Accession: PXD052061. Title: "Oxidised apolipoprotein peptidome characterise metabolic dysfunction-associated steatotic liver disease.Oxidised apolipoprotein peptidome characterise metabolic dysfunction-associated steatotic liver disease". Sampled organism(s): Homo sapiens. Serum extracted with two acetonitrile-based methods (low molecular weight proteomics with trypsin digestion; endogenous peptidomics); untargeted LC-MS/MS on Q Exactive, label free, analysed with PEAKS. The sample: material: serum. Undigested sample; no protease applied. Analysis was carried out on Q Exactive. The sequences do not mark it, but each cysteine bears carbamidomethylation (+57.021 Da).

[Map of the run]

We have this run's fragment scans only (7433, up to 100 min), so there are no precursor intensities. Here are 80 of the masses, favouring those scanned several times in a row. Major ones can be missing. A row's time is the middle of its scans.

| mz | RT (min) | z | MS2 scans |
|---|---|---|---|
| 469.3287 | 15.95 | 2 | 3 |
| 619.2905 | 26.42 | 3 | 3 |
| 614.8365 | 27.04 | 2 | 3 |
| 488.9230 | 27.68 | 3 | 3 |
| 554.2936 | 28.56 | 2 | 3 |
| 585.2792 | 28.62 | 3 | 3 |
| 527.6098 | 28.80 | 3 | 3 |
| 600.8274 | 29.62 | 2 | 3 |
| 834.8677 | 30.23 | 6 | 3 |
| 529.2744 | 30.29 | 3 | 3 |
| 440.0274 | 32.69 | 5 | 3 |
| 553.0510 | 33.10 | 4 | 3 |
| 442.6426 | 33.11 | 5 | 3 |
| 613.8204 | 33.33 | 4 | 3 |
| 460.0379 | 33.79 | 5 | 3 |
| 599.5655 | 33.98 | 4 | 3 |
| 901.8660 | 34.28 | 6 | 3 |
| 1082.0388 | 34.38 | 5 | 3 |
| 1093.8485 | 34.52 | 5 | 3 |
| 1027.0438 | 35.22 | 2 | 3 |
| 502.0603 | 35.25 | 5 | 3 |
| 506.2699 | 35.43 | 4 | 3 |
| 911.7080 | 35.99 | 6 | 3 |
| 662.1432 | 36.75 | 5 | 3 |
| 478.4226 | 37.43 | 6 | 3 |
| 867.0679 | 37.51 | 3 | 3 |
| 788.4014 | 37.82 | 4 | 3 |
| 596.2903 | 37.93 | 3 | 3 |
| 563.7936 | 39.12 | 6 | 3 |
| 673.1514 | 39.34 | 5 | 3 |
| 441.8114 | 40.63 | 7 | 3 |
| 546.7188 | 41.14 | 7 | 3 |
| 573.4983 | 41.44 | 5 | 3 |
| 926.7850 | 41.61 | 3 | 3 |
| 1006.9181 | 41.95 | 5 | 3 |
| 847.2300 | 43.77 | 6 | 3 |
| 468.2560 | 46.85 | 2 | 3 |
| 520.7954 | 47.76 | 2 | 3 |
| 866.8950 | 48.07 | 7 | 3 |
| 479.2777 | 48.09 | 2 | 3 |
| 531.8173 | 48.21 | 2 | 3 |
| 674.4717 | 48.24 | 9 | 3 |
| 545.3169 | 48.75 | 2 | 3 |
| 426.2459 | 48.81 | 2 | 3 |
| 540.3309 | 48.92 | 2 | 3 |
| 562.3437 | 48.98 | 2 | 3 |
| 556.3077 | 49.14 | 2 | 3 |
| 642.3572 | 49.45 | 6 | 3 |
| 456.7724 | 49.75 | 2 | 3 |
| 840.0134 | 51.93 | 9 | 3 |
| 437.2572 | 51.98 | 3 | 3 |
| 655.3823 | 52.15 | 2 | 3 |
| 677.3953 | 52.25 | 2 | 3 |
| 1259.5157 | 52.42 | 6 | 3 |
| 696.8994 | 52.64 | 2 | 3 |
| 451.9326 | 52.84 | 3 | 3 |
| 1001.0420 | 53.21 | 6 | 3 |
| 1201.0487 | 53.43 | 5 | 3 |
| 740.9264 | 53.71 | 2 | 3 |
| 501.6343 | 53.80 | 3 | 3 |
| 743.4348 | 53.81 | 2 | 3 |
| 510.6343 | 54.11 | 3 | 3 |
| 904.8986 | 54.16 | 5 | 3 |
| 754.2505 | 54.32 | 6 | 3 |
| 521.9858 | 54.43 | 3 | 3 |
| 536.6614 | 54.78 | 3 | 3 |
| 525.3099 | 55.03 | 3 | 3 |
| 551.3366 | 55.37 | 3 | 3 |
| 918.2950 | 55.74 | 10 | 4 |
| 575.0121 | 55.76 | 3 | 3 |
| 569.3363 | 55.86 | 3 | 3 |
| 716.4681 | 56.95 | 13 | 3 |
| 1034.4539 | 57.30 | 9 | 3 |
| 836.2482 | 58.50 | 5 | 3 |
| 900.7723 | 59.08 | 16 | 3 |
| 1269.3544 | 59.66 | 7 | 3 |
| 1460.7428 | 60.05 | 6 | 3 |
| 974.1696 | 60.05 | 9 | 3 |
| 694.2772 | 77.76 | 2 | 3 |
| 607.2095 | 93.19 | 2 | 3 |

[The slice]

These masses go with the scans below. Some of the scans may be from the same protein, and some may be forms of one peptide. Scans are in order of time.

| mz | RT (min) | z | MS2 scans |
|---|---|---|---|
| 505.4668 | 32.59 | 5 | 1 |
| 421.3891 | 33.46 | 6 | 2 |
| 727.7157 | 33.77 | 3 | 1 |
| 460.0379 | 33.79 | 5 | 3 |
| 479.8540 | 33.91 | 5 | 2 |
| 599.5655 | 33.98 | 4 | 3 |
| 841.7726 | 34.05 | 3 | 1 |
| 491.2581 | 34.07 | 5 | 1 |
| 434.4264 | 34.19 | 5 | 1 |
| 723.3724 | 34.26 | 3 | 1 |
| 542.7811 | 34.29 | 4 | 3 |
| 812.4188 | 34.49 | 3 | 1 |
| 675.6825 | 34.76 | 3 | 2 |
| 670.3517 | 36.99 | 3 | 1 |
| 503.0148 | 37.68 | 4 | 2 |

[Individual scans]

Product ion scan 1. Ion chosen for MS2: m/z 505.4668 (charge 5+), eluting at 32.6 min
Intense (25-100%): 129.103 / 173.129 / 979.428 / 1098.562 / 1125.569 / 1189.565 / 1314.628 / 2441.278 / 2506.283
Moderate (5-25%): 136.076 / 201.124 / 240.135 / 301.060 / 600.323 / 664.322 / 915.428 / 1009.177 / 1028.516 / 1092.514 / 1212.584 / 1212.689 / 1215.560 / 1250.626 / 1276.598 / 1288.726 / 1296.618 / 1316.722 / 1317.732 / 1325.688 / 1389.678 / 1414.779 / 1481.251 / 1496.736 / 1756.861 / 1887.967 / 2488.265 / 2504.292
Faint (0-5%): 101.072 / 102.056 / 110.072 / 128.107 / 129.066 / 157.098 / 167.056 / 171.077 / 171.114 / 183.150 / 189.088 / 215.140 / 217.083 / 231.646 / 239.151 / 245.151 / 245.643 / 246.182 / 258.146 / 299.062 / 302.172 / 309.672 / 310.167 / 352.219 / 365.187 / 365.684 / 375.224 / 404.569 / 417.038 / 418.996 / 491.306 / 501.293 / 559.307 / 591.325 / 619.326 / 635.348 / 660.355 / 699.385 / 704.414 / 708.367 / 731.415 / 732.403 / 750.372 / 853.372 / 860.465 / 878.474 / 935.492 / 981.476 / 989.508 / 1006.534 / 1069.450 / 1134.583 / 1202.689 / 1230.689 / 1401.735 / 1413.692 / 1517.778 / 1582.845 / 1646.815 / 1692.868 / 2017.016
Fragment annotation: 664.322 y5, 979.428 y8, 1092.514 y9, 1189.565 y10, 1276.598 y11, 1389.678 y12, 1517.778 y13, 1646.815 y14, 1887.967 y16, 2017.016 y17, 375.224 b6²⁺, 1006.534 b8, 600.323 y5-CH4SO, 915.428 y8-CH4SO, 1028.516 y9-CH4SO, 1325.688 y12-CH4SO, 1756.861 y15-H2O, 1125.569 y19-NH3²⁺, 239.151 b2-H2O, 240.135 b2-NH3, 245.151 b4-H2O²⁺, 245.643 b4-NH3²⁺, 619.326 b5-NH3, 309.672 b5-H2O²⁺, 310.167 b5-NH3²⁺, 731.415 b6-H2O, 732.403 b6-NH3, 860.465 b7-NH3, 989.508 b8-NH3, 559.307 b9-NH3²⁺, 1230.689 b10-NH3, 1414.779 b12-NH3, 101.072 a1, 102.056 imm E, 110.072 imm H
Call: QKLHELQEKLSPLGEEM[+15.9949]RDRA (prob. 0.99)
Protein: Apolipoprotein A-I (APOA1, P02647)

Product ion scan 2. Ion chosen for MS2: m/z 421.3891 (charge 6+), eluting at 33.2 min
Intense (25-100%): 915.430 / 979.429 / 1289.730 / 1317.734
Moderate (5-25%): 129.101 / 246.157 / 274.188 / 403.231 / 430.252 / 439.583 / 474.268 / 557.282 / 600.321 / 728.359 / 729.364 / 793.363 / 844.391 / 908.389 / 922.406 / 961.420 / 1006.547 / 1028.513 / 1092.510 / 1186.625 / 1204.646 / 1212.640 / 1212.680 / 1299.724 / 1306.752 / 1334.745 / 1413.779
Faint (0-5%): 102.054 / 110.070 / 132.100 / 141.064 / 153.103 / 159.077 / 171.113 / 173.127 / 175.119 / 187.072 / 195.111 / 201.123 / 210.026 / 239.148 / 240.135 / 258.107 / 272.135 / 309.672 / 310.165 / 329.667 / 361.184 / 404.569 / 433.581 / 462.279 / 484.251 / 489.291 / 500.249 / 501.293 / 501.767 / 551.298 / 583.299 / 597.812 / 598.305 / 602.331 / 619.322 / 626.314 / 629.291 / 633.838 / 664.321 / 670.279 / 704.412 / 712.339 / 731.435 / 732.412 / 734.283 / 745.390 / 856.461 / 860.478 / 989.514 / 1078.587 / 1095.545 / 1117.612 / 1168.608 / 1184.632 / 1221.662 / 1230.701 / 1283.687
Same neutral mass as scan 1, at another charge. The peaks in common include that scan's y5, y8 and y9.
Fragment annotation: 246.157 y2, 361.184 y3, 664.321 y5, 793.363 y6, 922.406 y7, 979.429 y8, 1092.510 y9, 1334.745 b11, 600.321 y5-CH4SO, 729.364 y6-CH4SO, 915.430 y8-CH4SO, 961.420 y8-H2O, 1028.513 y9-CH4SO, 239.148 b2-H2O, 240.135 b2-NH3, 489.291 b4-H2O, 619.322 b5-NH3, 309.672 b5-H2O²⁺, 310.165 b5-NH3²⁺, 732.412 b6-NH3, 989.514 b8-NH3, 1117.612 b9-NH3, 1413.779 b12-H2O, 1306.752 a11, 102.054 imm E, 110.070 imm H
Call: QKLHELQEKLSPLGEEM[+15.9949]RDRA (prob. 0.90)
Protein: Apolipoprotein A-I (APOA1, P02647)

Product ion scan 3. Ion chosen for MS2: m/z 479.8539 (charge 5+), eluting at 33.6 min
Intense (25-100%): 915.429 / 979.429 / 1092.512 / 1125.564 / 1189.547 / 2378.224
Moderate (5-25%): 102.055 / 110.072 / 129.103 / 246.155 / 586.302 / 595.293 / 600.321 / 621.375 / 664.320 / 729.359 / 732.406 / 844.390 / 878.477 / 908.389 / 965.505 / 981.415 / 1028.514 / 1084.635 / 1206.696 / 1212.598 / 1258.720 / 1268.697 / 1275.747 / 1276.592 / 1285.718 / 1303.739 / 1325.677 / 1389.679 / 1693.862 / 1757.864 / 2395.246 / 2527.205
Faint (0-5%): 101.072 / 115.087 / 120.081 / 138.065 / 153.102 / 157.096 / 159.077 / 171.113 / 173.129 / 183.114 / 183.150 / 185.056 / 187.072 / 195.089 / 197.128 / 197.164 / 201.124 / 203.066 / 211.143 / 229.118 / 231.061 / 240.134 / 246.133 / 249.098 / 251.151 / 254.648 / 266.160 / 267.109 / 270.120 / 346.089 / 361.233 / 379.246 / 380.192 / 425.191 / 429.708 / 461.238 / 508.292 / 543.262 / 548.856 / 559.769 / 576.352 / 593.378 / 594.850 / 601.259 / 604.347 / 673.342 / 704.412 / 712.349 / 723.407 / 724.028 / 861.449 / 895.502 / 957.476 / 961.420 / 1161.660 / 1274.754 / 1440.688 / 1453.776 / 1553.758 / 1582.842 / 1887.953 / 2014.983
Against scan 2, the neutral mass is about 128.06 Da lighter. The peaks in common include that scan's y2, y5, y8 and y9. Moved by the same mass: scan 2's b11 to 1206.696 (b10 here).
Fragment annotation: 246.155 y2, 664.320 y5, 979.429 y8, 1092.512 y9, 1189.547 y10, 595.293 y10²⁺, 1276.592 y11, 1389.679 y12, 1887.953 y16, 379.246 b3, 508.292 b4, 254.648 b4²⁺, 621.375 b5, 878.477 b7, 1206.696 b10, 1303.739 b11, 600.321 y5-CH4SO, 915.429 y8-CH4SO, 961.420 y8-H2O, 1028.514 y9-CH4SO, 1212.598 y11-CH4SO, 1325.677 y12-CH4SO, 1453.776 y13-CH4SO, 1757.864 y15-NH3, 1125.564 y19-NH3²⁺, 361.233 b3-H2O, 246.133 b4-NH3²⁺, 604.347 b5-NH3, 732.406 b6-NH3, 861.449 b7-NH3, 594.850 b10-H2O²⁺, 1285.718 b11-H2O, 593.378 a5, 1275.747 a11, 2395.246 prec, 159.077 internal-GE-CO, 171.113 internal-LG, 173.129 internal-LS-CO, 183.114 internal-LS-H2O, 183.150 internal-PL-CO, 187.072 internal-GE, 201.124 internal-LS, 211.143 internal-PL, 249.098 internal-HE-H2O, 251.151 internal-LH, 267.109 internal-HE, 380.192 internal-LHE, 101.072 imm Q, 102.055 imm E, 110.072 imm H
Call: KLHELQEKLSPLGEEM[+15.9949]RDRA (prob. 0.99)
Protein: Apolipoprotein A-I (APOA1, P02647)

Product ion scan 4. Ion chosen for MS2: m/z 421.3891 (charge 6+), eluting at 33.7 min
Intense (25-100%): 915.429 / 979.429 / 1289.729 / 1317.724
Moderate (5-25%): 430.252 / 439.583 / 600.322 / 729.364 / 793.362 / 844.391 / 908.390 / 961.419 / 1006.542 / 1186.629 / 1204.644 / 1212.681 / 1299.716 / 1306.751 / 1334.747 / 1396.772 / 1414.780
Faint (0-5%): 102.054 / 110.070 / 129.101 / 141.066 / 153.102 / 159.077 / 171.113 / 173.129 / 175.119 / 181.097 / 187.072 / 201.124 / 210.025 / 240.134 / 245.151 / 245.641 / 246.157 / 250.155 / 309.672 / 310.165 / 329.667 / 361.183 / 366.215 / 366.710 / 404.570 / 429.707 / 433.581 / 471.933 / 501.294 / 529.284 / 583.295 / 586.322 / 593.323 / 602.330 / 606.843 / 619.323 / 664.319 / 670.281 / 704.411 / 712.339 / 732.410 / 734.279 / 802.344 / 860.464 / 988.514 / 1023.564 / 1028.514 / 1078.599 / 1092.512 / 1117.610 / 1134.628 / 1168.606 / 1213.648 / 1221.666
Same precursor as scan 2. Shared peaks include that scan's b11, y2, y3, y5, y6, y8 and y9.
Fragment annotation: 246.157 y2, 361.183 y3, 181.097 y3²⁺, 664.319 y5, 793.362 y6, 979.429 y8, 1092.512 y9, 1006.542 b8, 1134.628 b9, 1334.747 b11, 600.322 y5-CH4SO, 729.364 y6-CH4SO, 915.429 y8-CH4SO, 961.419 y8-H2O, 1028.514 y9-CH4SO, 240.134 b2-NH3, 245.151 b4-H2O²⁺, 245.641 b4-NH3²⁺, 619.323 b5-NH3, 309.672 b5-H2O²⁺, 310.165 b5-NH3²⁺, 732.410 b6-NH3, 366.215 b6-H2O²⁺, 366.710 b6-NH3²⁺, 860.464 b7-NH3, 988.514 b8-H2O, 1117.610 b9-NH3, 1317.724 b11-NH3, 1414.780 b12-NH3, 1306.751 a11, 159.077 internal-GE-CO, 171.113 internal-LG, 173.129 internal-LS-CO, 187.072 internal-GE, 201.124 internal-LS, 102.054 imm E, 110.070 imm H
Call: QKLHELQEKLSPLGEEM[+15.9949]RDRA (prob. 0.90)
Protein: Apolipoprotein A-I (APOA1, P02647)

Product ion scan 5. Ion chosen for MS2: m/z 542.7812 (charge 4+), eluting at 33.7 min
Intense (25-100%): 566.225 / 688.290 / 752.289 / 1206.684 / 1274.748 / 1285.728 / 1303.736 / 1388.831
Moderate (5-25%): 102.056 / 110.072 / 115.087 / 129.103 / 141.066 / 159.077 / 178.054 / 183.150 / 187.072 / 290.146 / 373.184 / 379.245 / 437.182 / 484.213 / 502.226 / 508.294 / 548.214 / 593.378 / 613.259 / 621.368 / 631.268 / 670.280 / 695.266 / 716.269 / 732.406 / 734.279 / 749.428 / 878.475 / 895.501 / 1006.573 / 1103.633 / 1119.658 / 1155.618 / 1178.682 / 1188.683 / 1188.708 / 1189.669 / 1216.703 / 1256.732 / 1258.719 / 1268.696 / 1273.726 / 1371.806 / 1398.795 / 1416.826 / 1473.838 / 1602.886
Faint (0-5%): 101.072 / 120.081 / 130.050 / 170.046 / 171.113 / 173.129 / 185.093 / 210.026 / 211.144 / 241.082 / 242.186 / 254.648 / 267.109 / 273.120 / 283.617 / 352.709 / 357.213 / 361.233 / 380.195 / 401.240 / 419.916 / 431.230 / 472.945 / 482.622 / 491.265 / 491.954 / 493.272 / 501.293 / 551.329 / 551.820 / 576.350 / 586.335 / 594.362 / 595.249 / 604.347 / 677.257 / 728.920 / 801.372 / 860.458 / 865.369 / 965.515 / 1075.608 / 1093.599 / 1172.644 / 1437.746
Against scan 3, the neutral mass is about 227.14 Da lighter. Recurring here: that scan's b3, b4²⁺, b5, b7, b10 and b11. Shifted by that mass: that scan's y5 to 437.182 (y3 here), y8 to 752.289 (y6 here), y9 to 865.369 (y7 here).
Fragment annotation: 290.146 y2, 437.182 y3, 566.225 y4, 283.617 y4²⁺, 695.266 y5, 752.289 y6, 865.369 y7, 242.186 b2, 379.245 b3, 254.648 b4²⁺, 621.368 b5, 749.428 b6, 878.475 b7, 1006.573 b8, 1119.658 b9, 1206.684 b10, 1303.736 b11, 1416.826 b12, 472.945 b12³⁺, 1473.838 b13, 491.954 b13³⁺, 1602.886 b14, 273.120 y2-NH3, 373.184 y3-CH4SO, 502.226 y4-CH4SO, 548.214 y4-H2O, 631.268 y5-CH4SO, 677.257 y5-H2O, 688.290 y6-CH4SO, 734.279 y6-H2O, 801.372 y7-CH4SO, 361.233 b3-H2O, 491.265 b4-NH3, 604.347 b5-NH3, 732.406 b6-NH3, 860.458 b7-H2O, 431.230 b7-NH3²⁺, 551.329 b9-H2O²⁺, 551.820 b9-NH3²⁺, 1188.683 b10-H2O, 1189.669 b10-NH3, 1285.728 b11-H2O, 593.378 a5, 1178.682 a10, 1388.831 a12, 159.077 internal-GE-CO, 171.113 internal-LG, 183.150 internal-PL-CO, 185.093 internal-SP, 187.072 internal-GE, 211.144 internal-PL, 267.109 internal-HE, 380.195 internal-LHE, 101.072 imm Q, 102.056 imm E, 110.072 imm H
Call: KLHELQEKLSPLGEEM[+15.9949]RD (prob. 0.99)
Protein: Apolipoprotein A-I (APOA1, P02647)

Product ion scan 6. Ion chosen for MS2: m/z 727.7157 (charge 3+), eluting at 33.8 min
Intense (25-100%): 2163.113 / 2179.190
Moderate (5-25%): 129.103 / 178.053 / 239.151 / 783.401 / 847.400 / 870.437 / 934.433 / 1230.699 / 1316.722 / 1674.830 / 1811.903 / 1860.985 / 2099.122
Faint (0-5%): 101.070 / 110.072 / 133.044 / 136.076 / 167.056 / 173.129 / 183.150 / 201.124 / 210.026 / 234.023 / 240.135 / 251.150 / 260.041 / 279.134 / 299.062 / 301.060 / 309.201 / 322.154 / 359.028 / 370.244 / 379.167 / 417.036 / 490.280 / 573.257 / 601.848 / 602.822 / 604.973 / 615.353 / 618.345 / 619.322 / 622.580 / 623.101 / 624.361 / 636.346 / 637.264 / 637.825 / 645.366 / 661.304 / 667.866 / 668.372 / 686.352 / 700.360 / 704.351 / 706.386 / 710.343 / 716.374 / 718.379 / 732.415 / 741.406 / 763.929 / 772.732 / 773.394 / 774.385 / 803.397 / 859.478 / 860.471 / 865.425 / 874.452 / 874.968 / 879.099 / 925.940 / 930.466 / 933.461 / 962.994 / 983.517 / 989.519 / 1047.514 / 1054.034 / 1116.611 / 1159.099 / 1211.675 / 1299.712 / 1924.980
Relative to scan 1, this peptide measures about 342.17 Da lighter. Moved by the same mass: that scan's y5 to 322.154 (y2 here), y8 to 637.264 (y5 here), y10 to 847.400 (y7 here), y11 to 934.433 (y8 here), y12 to 1047.514 (y9 here).
Fragment annotation: 322.154 y2, 637.264 y5, 847.400 y7, 934.433 y8, 1047.514 y9, 773.394 y13²⁺, 1674.830 y14, 1811.903 y15, 1924.980 y16, 962.994 y16²⁺, 370.244 b3, 636.346 b5, 624.361 b10²⁺, 667.866 b11²⁺, 783.401 y7-CH4SO, 870.437 y8-CH4SO, 983.517 y9-CH4SO, 741.406 y13-CH4SO²⁺, 1860.985 y16-CH4SO, 239.151 b2-H2O, 240.135 b2-NH3, 490.280 b4-NH3, 618.345 b5-H2O, 619.322 b5-NH3, 732.415 b6-NH3, 859.478 b7-H2O, 860.471 b7-NH3, 989.519 b8-NH3, 1116.611 b9-H2O, 1230.699 b10-NH3, 615.353 b10-H2O²⁺, 1316.722 b11-H2O, 763.929 b13-H2O²⁺, 101.070 a1, 706.386 prec-CH4SO³⁺, 110.072 imm H
Call: QKLHELQEKLSPLGEEM[+15.9949]R (prob. 0.99)
Protein: Apolipoprotein A-I (APOA1, P02647)

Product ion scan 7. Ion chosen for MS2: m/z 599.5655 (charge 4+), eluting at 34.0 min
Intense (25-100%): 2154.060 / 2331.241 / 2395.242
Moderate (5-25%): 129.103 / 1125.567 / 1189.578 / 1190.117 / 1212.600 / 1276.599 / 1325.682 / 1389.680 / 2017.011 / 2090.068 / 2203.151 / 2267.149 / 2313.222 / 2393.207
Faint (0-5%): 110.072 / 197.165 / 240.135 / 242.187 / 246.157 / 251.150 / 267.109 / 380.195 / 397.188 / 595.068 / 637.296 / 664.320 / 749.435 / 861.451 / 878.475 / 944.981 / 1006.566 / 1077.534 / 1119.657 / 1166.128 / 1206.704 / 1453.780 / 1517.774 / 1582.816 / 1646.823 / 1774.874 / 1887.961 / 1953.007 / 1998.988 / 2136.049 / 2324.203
The same neutral mass as scan 3, in a different charge state and at about the same time. The peaks in common include scan 3's b7, y2, y5, y11, y12 and y16.
Fragment annotation: 246.157 y2, 664.320 y5, 397.188 y6²⁺, 1189.578 y10, 1276.599 y11, 1389.680 y12, 1517.774 y13, 1646.823 y14, 1774.874 y15, 1887.961 y16, 2017.011 y17, 2154.060 y18, 1077.534 y18²⁺, 2267.149 y19, 242.187 b2, 749.435 b6, 878.475 b7, 1006.566 b8, 1119.657 b9, 1212.600 y11-CH4SO, 1325.682 y12-CH4SO, 1453.780 y13-CH4SO, 1582.816 y14-CH4SO, 1953.007 y17-CH4SO, 1998.988 y17-H2O, 2090.068 y18-CH4SO, 2136.049 y18-H2O, 2203.151 y19-CH4SO, 1125.567 y19-NH3²⁺, 861.451 b7-NH3, 595.068 prec-H2O⁴⁺, 2395.242 prec, 380.195 internal-LHE, 110.072 imm H
Call: KLHELQEKLSPLGEEM[+15.9949]RDRA (prob. 0.99)
Protein: Apolipoprotein A-I (APOA1, P02647)

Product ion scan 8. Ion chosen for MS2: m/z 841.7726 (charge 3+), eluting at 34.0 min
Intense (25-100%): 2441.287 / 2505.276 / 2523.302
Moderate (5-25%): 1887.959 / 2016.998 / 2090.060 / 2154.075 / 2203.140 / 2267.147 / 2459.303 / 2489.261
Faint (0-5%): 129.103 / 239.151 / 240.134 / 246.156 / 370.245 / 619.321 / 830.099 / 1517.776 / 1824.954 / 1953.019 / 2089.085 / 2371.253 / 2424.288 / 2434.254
The same neutral mass as scan 1, in a different charge state. The peaks in common include that scan's y13, y16 and y17.
Fragment annotation: 246.156 y2, 1517.776 y13, 1887.959 y16, 2016.998 y17, 2154.075 y18, 2267.147 y19, 370.245 b3, 2434.254 b20, 2090.060 y18-CH4SO, 2203.140 y19-CH4SO, 239.151 b2-H2O, 240.134 b2-NH3, 619.321 b5-NH3, 2523.302 prec
Call: QKLHELQEKLSPLGEEM[+15.9949]RDRA (prob. 0.90)
Protein: Apolipoprotein A-I (APOA1, P02647)

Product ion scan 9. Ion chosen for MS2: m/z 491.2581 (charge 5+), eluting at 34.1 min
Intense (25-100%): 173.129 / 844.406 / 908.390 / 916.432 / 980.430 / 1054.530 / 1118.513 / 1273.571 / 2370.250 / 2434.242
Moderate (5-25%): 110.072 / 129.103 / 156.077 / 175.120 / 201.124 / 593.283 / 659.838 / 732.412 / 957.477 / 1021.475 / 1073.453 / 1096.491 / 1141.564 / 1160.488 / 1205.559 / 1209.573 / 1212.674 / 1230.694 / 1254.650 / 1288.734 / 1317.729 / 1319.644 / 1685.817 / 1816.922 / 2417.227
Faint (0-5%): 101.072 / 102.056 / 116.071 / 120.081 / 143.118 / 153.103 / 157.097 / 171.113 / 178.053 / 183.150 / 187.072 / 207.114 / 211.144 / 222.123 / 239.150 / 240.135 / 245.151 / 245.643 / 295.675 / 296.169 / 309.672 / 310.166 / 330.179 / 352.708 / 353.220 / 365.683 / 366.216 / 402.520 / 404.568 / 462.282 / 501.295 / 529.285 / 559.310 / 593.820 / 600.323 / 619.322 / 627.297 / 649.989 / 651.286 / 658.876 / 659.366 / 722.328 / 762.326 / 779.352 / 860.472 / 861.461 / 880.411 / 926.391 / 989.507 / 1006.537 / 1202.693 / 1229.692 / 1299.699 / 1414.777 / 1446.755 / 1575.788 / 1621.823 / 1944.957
Relative to scan 2, this peptide measures about 71.04 Da lighter. Moved by the same mass: scan 2's y2 to 175.120 (y1 here), y5 to 593.283 (y4 here), y6 to 722.328 (y5 here), y8 to 908.390 (y7 here), y9 to 1021.475 (y8 here).
Fragment annotation: 175.120 y1, 593.283 y4, 722.328 y5, 908.390 y7, 1021.475 y8, 1118.513 y9, 1205.559 y10, 402.520 y10³⁺, 1446.755 y12, 1575.788 y13, 1816.922 y15, 1006.537 b8, 529.285 y4-CH4SO, 957.477 y8-CH4SO, 1054.530 y9-CH4SO, 1141.564 y10-CH4SO, 1254.650 y11-CH4SO, 1685.817 y14-H2O, 239.150 b2-H2O, 240.135 b2-NH3, 120.081 b2-H2O²⁺, 353.220 b3-NH3, 245.151 b4-H2O²⁺, 245.643 b4-NH3²⁺, 619.322 b5-NH3, 309.672 b5-H2O²⁺, 310.166 b5-NH3²⁺, 732.412 b6-NH3, 366.216 b6-H2O²⁺, 860.472 b7-NH3, 989.507 b8-NH3, 559.310 b9-NH3²⁺, 1229.692 b10-H2O, 1230.694 b10-NH3, 1317.729 b11-NH3, 658.876 b11-H2O²⁺, 659.366 b11-NH3²⁺, 1414.777 b12-NH3, 101.072 a1, 102.056 imm E, 110.072 imm H
Call: QKLHELQEKLSPLGEEM[+15.9949]RDR (prob. 0.99)
Protein: Apolipoprotein A-I (APOA1, P02647)

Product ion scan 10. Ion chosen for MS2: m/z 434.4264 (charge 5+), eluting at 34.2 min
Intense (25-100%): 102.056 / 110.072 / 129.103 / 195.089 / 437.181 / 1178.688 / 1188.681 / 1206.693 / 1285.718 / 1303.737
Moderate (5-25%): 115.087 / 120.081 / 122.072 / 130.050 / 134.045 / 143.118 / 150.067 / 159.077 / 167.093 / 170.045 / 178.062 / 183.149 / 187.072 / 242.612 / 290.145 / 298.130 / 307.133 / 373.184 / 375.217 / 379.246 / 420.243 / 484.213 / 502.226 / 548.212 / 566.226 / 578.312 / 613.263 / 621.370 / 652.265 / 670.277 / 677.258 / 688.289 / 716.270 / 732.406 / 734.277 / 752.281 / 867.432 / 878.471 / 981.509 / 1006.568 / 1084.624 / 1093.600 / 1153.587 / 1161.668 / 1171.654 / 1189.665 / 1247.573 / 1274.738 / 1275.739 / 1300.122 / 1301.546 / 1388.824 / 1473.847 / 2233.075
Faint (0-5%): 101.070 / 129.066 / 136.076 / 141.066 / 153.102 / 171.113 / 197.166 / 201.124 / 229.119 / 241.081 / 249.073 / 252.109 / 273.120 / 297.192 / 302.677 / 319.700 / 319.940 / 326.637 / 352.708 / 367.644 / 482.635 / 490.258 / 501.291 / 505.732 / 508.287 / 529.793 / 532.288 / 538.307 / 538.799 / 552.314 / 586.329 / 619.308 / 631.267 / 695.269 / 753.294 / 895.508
The same neutral mass as scan 5, at another charge and at about the same time. The peaks in common include scan 5's b10, b11, b13, y2, y3, y4, y5 and y6.
Fragment annotation: 134.045 y1, 290.145 y2, 437.181 y3, 566.226 y4, 695.269 y5, 752.281 y6, 379.246 b3, 508.287 b4, 621.370 b5, 375.217 b6²⁺, 878.471 b7, 1006.568 b8, 1206.693 b10, 1303.737 b11, 1473.847 b13, 273.120 y2-NH3, 373.184 y3-CH4SO, 502.226 y4-CH4SO, 548.212 y4-H2O, 631.267 y5-CH4SO, 677.258 y5-H2O, 688.289 y6-CH4SO, 734.277 y6-H2O, 367.644 y6-H2O²⁺, 302.677 b5-NH3²⁺, 732.406 b6-NH3, 1188.681 b10-H2O, 1189.665 b10-NH3, 1285.718 b11-H2O, 1178.688 a10, 1275.739 a11, 143.118 internal-LG-CO, 159.077 internal-GE-CO, 171.113 internal-LG, 187.072 internal-GE, 201.124 internal-LS, 101.070 imm Q, 102.056 imm E, 110.072 imm H
Call: KLHELQEKLSPLGEEM[+15.9949]RD (prob. 0.99)
Protein: Apolipoprotein A-I (APOA1, P02647)

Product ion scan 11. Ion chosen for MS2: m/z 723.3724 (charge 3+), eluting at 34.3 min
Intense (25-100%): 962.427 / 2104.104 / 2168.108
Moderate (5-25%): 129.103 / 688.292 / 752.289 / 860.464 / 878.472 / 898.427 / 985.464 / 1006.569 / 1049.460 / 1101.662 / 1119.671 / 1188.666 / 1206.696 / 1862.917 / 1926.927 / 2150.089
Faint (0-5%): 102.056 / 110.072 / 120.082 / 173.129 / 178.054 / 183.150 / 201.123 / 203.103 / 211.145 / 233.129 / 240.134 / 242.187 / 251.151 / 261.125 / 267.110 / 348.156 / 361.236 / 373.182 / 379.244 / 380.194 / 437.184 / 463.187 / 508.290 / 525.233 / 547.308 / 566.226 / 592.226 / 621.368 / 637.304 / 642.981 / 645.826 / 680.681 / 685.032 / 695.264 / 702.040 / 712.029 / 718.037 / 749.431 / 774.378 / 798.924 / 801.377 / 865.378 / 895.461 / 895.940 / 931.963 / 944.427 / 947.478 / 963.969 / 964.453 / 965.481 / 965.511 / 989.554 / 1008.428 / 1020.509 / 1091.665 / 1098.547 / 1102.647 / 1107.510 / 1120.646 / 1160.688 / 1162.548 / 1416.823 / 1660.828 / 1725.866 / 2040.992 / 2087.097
Same neutral mass as scan 10, at another charge and at about the same time. Shared peaks include scan 10's b5, b7, b8, b10, y3, y4, y5 and y6.
Fragment annotation: 437.184 y3, 566.226 y4, 695.264 y5, 752.289 y6, 865.378 y7, 962.427 y8, 1049.460 y9, 525.233 y9²⁺, 1162.548 y10, 645.826 y11²⁺, 774.378 y13²⁺, 1660.828 y14, 1926.927 y16, 963.969 y16²⁺, 642.981 y16³⁺, 1020.509 y17²⁺, 680.681 y17³⁺, 242.187 b2, 379.244 b3, 508.290 b4, 621.368 b5, 749.431 b6, 878.472 b7, 1006.569 b8, 1119.671 b9, 1206.696 b10, 1416.823 b12, 373.182 y3-CH4SO, 688.292 y6-CH4SO, 801.377 y7-CH4SO, 898.427 y8-CH4SO, 944.427 y8-H2O, 985.464 y9-CH4SO, 1098.547 y10-CH4SO, 637.304 y11-NH3²⁺, 1725.866 y15-CH4SO, 931.963 y16-CH4SO²⁺, 361.236 b3-H2O, 860.464 b7-H2O, 989.554 b8-NH3, 1101.662 b9-H2O, 1188.666 b10-H2O, 1091.665 a9, 702.040 prec-CH4SO³⁺, 2168.108 prec, 173.129 internal-LS-CO, 183.150 internal-PL-CO, 201.123 internal-LS, 211.145 internal-PL, 251.151 internal-LH, 267.110 internal-HE, 380.194 internal-LHE, 102.056 imm E, 110.072 imm H
Call: KLHELQEKLSPLGEEM[+15.9949]RD (prob. 0.99)
Protein: Apolipoprotein A-I (APOA1, P02647)

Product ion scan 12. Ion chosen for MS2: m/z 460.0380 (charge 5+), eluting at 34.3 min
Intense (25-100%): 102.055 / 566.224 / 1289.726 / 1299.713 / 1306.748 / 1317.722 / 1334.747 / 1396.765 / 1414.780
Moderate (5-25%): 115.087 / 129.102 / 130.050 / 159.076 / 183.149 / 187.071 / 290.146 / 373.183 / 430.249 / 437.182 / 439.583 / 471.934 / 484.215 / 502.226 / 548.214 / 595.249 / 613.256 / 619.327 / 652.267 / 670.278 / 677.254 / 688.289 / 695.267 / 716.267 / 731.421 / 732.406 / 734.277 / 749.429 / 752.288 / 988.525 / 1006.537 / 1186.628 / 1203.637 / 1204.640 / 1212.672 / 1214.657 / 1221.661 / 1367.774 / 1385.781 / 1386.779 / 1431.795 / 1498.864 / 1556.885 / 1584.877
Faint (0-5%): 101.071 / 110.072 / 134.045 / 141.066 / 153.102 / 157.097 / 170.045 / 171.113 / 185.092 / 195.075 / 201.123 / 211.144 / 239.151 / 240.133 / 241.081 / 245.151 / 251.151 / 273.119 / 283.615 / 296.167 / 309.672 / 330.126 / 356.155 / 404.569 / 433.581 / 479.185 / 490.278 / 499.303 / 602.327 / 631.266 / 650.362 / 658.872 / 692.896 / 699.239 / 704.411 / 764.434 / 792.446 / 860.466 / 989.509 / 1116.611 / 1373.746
Compared with scan 5, this peptide measures about 128.06 Da heavier. The peaks in common include scan 5's y2, y3, y4, y4²⁺, y5 and y6. Moved by the same mass: that scan's b5 to 749.429 (b6 here), b7 to 1006.537 (b8 here), b10 to 1334.747 (b11 here), b11 to 1431.795 (b12 here).
Fragment annotation: 134.045 y1, 290.146 y2, 437.182 y3, 566.224 y4, 283.615 y4²⁺, 695.267 y5, 752.288 y6, 749.429 b6, 1006.537 b8, 1334.747 b11, 1431.795 b12, 273.119 y2-NH3, 373.183 y3-CH4SO, 502.226 y4-CH4SO, 548.214 y4-H2O, 631.266 y5-CH4SO, 677.254 y5-H2O, 688.289 y6-CH4SO, 734.277 y6-H2O, 239.151 b2-H2O, 240.133 b2-NH3, 490.278 b4-NH3, 245.151 b4-H2O²⁺, 309.672 b5-H2O²⁺, 731.421 b6-H2O, 732.406 b6-NH3, 860.466 b7-NH3, 988.525 b8-H2O, 989.509 b8-NH3, 1116.611 b9-H2O, 1317.722 b11-NH3, 658.872 b11-H2O²⁺, 1414.780 b12-NH3, 764.434 b13-NH3²⁺, 1584.877 b14-NH3, 792.446 b14-H2O²⁺, 101.071 a1, 1306.748 a11, 157.097 internal-SP-CO, 159.076 internal-GE-CO, 171.113 internal-LG, 183.149 internal-PL-CO, 185.092 internal-SP, 187.071 internal-GE, 201.123 internal-LS, 211.144 internal-PL, 251.151 internal-LH, 102.055 imm E, 110.072 imm H
Call: QKLHELQEKLSPLGEEM[+15.9949]RD (prob. 0.99)
Protein: Apolipoprotein A-I (APOA1, P02647)

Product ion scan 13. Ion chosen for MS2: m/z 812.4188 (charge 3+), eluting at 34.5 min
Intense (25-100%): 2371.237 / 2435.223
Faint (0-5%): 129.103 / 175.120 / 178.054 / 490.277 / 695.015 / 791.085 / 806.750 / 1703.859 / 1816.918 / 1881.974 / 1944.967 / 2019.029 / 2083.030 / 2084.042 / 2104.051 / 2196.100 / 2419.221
Fragment annotation: 175.120 y1, 1703.859 y14, 1816.918 y15, 2083.030 y17, 695.015 y17³⁺, 2196.100 y18, 490.277 b4, 1881.974 y16-CH4SO, 2019.029 y17-CH4SO, 791.085 prec-CH4SO³⁺, 806.750 prec-NH3³⁺, 2435.223 prec
Call: [-17.0265]-QKLHELQEKLSPLGEEM[+15.9949]RDR (prob. 0.90)
Protein: Apolipoprotein A-I (APOA1, P02647)

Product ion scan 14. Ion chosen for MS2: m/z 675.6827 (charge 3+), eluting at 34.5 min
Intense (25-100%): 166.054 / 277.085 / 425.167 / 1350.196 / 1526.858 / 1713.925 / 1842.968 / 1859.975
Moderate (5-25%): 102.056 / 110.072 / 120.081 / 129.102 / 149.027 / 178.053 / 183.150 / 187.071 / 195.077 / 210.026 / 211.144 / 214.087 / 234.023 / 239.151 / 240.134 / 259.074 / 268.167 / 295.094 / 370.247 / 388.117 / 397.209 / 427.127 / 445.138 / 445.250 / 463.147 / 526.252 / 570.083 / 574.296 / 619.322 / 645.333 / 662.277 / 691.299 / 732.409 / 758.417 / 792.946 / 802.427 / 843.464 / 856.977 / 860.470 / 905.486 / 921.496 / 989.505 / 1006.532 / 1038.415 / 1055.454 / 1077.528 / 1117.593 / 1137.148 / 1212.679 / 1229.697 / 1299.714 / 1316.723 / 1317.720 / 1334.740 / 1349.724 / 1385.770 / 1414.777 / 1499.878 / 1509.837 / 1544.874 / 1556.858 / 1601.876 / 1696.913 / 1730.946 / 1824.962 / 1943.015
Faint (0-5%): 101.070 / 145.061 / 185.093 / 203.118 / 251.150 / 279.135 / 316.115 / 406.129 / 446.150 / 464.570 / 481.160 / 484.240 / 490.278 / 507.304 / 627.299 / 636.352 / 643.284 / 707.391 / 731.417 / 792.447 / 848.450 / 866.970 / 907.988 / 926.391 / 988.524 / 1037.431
Against scan 6, this peptide measures about 156.10 Da lighter. Shared peaks include scan 6's b3 and b5. Shifted by that mass: scan 6's y2 to 166.054 (y1 here), y5 to 481.160 (y4 here), y7 to 691.299 (y6 here).
Fragment annotation: 166.054 y1, 295.094 y2, 481.160 y4, 691.299 y6, 370.247 b3, 507.304 b4, 636.352 b5, 1006.532 b8, 1334.740 b11, 1544.874 b13, 1601.876 b14, 1730.946 b15, 1859.975 b16, 277.085 y2-H2O, 406.129 y3-H2O, 463.147 y4-H2O, 627.299 y6-CH4SO, 239.151 b2-H2O, 240.134 b2-NH3, 490.278 b4-NH3, 619.322 b5-NH3, 731.417 b6-H2O, 732.409 b6-NH3, 860.470 b7-NH3, 988.524 b8-H2O, 989.505 b8-NH3, 1117.593 b9-NH3, 1229.697 b10-H2O, 1316.723 b11-H2O, 1317.720 b11-NH3, 1414.777 b12-NH3, 707.391 b12-H2O²⁺, 1526.858 b13-H2O, 792.447 b14-H2O²⁺, 792.946 b14-NH3²⁺, 1713.925 b15-NH3, 856.977 b15-H2O²⁺, 1842.968 b16-NH3, 921.496 b16-H2O²⁺, 101.070 a1, 183.150 internal-PL-CO, 185.093 internal-SP, 187.071 internal-GE, 211.144 internal-PL, 251.150 internal-LH, 268.167 internal-PLG, 316.115 internal-GEE, 397.209 internal-PLGE, 526.252 internal-PLGEE, 102.056 imm E, 110.072 imm H
Call: QKLHELQEKLSPLGEEM[+15.9949] (prob. 0.99)
Protein: Apolipoprotein A-I (APOA1, P02647)
Further peaks fit a co-eluting peptide: SGEGDFLAEGGGVR (2+), giving 145.061 b2, 445.250 y5, 446.150 b5, 574.296 y6, 645.333 y7, 758.417 y8, 905.486 y9, 1077.528 y11

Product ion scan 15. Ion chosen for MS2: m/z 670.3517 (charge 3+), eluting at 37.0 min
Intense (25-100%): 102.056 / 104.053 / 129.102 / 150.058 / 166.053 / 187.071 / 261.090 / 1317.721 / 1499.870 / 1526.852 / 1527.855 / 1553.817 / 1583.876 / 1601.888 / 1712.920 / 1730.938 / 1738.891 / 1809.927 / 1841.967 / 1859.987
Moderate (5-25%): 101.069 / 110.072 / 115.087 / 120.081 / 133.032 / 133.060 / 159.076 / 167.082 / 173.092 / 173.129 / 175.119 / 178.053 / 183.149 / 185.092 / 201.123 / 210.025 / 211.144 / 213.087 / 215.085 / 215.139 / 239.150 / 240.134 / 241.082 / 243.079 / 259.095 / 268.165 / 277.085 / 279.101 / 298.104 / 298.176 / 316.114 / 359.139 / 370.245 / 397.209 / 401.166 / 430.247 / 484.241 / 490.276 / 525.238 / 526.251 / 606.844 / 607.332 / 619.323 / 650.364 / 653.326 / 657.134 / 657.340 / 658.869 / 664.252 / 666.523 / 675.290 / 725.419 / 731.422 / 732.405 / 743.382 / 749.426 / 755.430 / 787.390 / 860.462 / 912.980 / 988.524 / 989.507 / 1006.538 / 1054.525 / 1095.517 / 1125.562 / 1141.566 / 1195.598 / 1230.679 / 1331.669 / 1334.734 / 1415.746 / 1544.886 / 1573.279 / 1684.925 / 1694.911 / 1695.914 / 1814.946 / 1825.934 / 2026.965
Relative to scan 14, the neutral mass is about 15.99 Da lighter. Recurring here: scan 14's b3, b8, b11, b13, b14, b15 and b16. Moved by the same mass: that scan's y1 to 150.058, y2 to 279.101, y6 to 675.290.
Fragment annotation: 150.058 y1, 279.101 y2, 675.290 y6, 370.245 b3, 749.426 b6, 1006.538 b8, 1334.734 b11, 1544.886 b13, 1601.888 b14, 1730.938 b15, 1859.987 b16, 261.090 y2-H2O, 239.150 b2-H2O, 240.134 b2-NH3, 120.081 b2-H2O²⁺, 490.276 b4-NH3, 619.323 b5-NH3, 731.422 b6-H2O, 732.405 b6-NH3, 860.462 b7-NH3, 430.247 b7-H2O²⁺, 988.524 b8-H2O, 989.507 b8-NH3, 1230.679 b10-NH3, 1317.721 b11-NH3, 658.869 b11-H2O²⁺, 1526.852 b13-H2O, 1527.855 b13-NH3, 1583.876 b14-H2O, 1712.920 b15-H2O, 1841.967 b16-H2O, 101.069 a1, 159.076 internal-GE-CO, 167.082 internal-SP-H2O, 173.129 internal-LS-CO, 183.149 internal-PL-CO, 185.092 internal-SP, 187.071 internal-GE, 201.123 internal-LS, 211.144 internal-PL, 241.082 internal-EE-H2O, 259.095 internal-EE, 268.165 internal-PLG, 298.104 internal-GEE-H2O, 298.176 internal-LSP, 316.114 internal-GEE, 397.209 internal-PLGE, 526.251 internal-PLGEE, 102.056 imm E, 104.053 imm M, 110.072 imm H
Call: QKLHELQEKLSPLGEEM (prob. 0.99)
Protein: Apolipoprotein A-I (APOA1, P02647)

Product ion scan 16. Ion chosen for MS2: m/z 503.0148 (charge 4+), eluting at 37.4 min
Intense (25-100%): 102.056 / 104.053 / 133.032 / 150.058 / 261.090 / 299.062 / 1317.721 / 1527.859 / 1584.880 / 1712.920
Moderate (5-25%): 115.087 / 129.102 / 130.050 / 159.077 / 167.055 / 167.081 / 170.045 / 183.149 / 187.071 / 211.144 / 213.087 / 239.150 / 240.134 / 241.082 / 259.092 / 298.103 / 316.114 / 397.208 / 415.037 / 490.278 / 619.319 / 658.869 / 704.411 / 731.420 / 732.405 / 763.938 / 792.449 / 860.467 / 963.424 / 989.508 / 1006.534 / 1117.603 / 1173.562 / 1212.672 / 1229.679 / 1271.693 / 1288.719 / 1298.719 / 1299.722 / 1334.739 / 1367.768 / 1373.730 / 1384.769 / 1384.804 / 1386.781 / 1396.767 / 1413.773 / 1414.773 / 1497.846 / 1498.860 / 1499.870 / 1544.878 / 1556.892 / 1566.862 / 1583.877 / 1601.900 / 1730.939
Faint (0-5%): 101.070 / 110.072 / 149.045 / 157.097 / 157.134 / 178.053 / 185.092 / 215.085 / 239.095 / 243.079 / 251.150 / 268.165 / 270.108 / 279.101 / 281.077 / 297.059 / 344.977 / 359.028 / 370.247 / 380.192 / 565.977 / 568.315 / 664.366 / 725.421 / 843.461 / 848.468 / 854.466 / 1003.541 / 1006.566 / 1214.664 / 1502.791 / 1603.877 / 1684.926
The same neutral mass as scan 15, in a different charge state and at about the same time. The peaks in common include scan 15's b3, b8, b11, b13, b14, b15, y1 and y2.
Fragment annotation: 150.058 y1, 279.101 y2, 370.247 b3, 1006.534 b8, 1334.739 b11, 1544.878 b13, 1601.900 b14, 1730.939 b15, 261.090 y2-H2O, 239.150 b2-H2O, 240.134 b2-NH3, 490.278 b4-NH3, 619.319 b5-NH3, 731.420 b6-H2O, 732.405 b6-NH3, 860.467 b7-NH3, 989.508 b8-NH3, 1117.603 b9-NH3, 1317.721 b11-NH3, 658.869 b11-H2O²⁺, 1413.773 b12-H2O, 1414.773 b12-NH3, 1527.859 b13-NH3, 763.938 b13-H2O²⁺, 1583.877 b14-H2O, 1584.880 b14-NH3, 792.449 b14-H2O²⁺, 1712.920 b15-H2O, 101.070 a1, 157.097 internal-SP-CO, 159.077 internal-GE-CO, 167.081 internal-SP-H2O, 183.149 internal-PL-CO, 185.092 internal-SP, 187.071 internal-GE, 211.144 internal-PL, 241.082 internal-EE-H2O, 251.150 internal-LH, 259.092 internal-EE, 268.165 internal-PLG, 298.103 internal-GEE-H2O, 316.114 internal-GEE, 380.192 internal-LHE, 397.208 internal-PLGE, 102.056 imm E, 104.053 imm M, 110.072 imm H
Call: QKLHELQEKLSPLGEEM (prob. 0.90)
Protein: Apolipoprotein A-I (APOA1, P02647)

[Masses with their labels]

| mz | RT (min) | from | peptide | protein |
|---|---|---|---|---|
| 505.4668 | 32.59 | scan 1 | QKLHELQEKLSPLGEEM[+15.9949]RDRA | APOA1 |
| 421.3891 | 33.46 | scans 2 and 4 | QKLHELQEKLSPLGEEM[+15.9949]RDRA | APOA1 |
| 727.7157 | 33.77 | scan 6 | QKLHELQEKLSPLGEEM[+15.9949]R | APOA1 |
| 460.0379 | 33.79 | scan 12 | QKLHELQEKLSPLGEEM[+15.9949]RD | APOA1 |
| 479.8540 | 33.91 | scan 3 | KLHELQEKLSPLGEEM[+15.9949]RDRA | APOA1 |
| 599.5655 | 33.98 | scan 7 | KLHELQEKLSPLGEEM[+15.9949]RDRA | APOA1 |
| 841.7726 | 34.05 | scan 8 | QKLHELQEKLSPLGEEM[+15.9949]RDRA | APOA1 |
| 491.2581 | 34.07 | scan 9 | QKLHELQEKLSPLGEEM[+15.9949]RDR | APOA1 |
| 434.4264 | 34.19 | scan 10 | KLHELQEKLSPLGEEM[+15.9949]RD | APOA1 |
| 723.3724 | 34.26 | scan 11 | KLHELQEKLSPLGEEM[+15.9949]RD | APOA1 |
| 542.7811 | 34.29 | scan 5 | KLHELQEKLSPLGEEM[+15.9949]RD | APOA1 |
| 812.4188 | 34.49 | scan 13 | [-17.0265]-QKLHELQEKLSPLGEEM[+15.9949]RDR | APOA1 |
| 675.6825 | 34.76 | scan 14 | QKLHELQEKLSPLGEEM[+15.9949] | APOA1 |
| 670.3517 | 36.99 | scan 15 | QKLHELQEKLSPLGEEM | APOA1 |
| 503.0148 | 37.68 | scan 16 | QKLHELQEKLSPLGEEM | APOA1 |

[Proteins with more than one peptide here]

- Scans 1, 2, 3, 4, 5, 6, 7, 8, 9, 10, 11, 12, 13, 14, 15 and 16: 7 peptides of Apolipoprotein A-I (APOA1, P02647). These scans cover residues 156-176 of its 267 residues.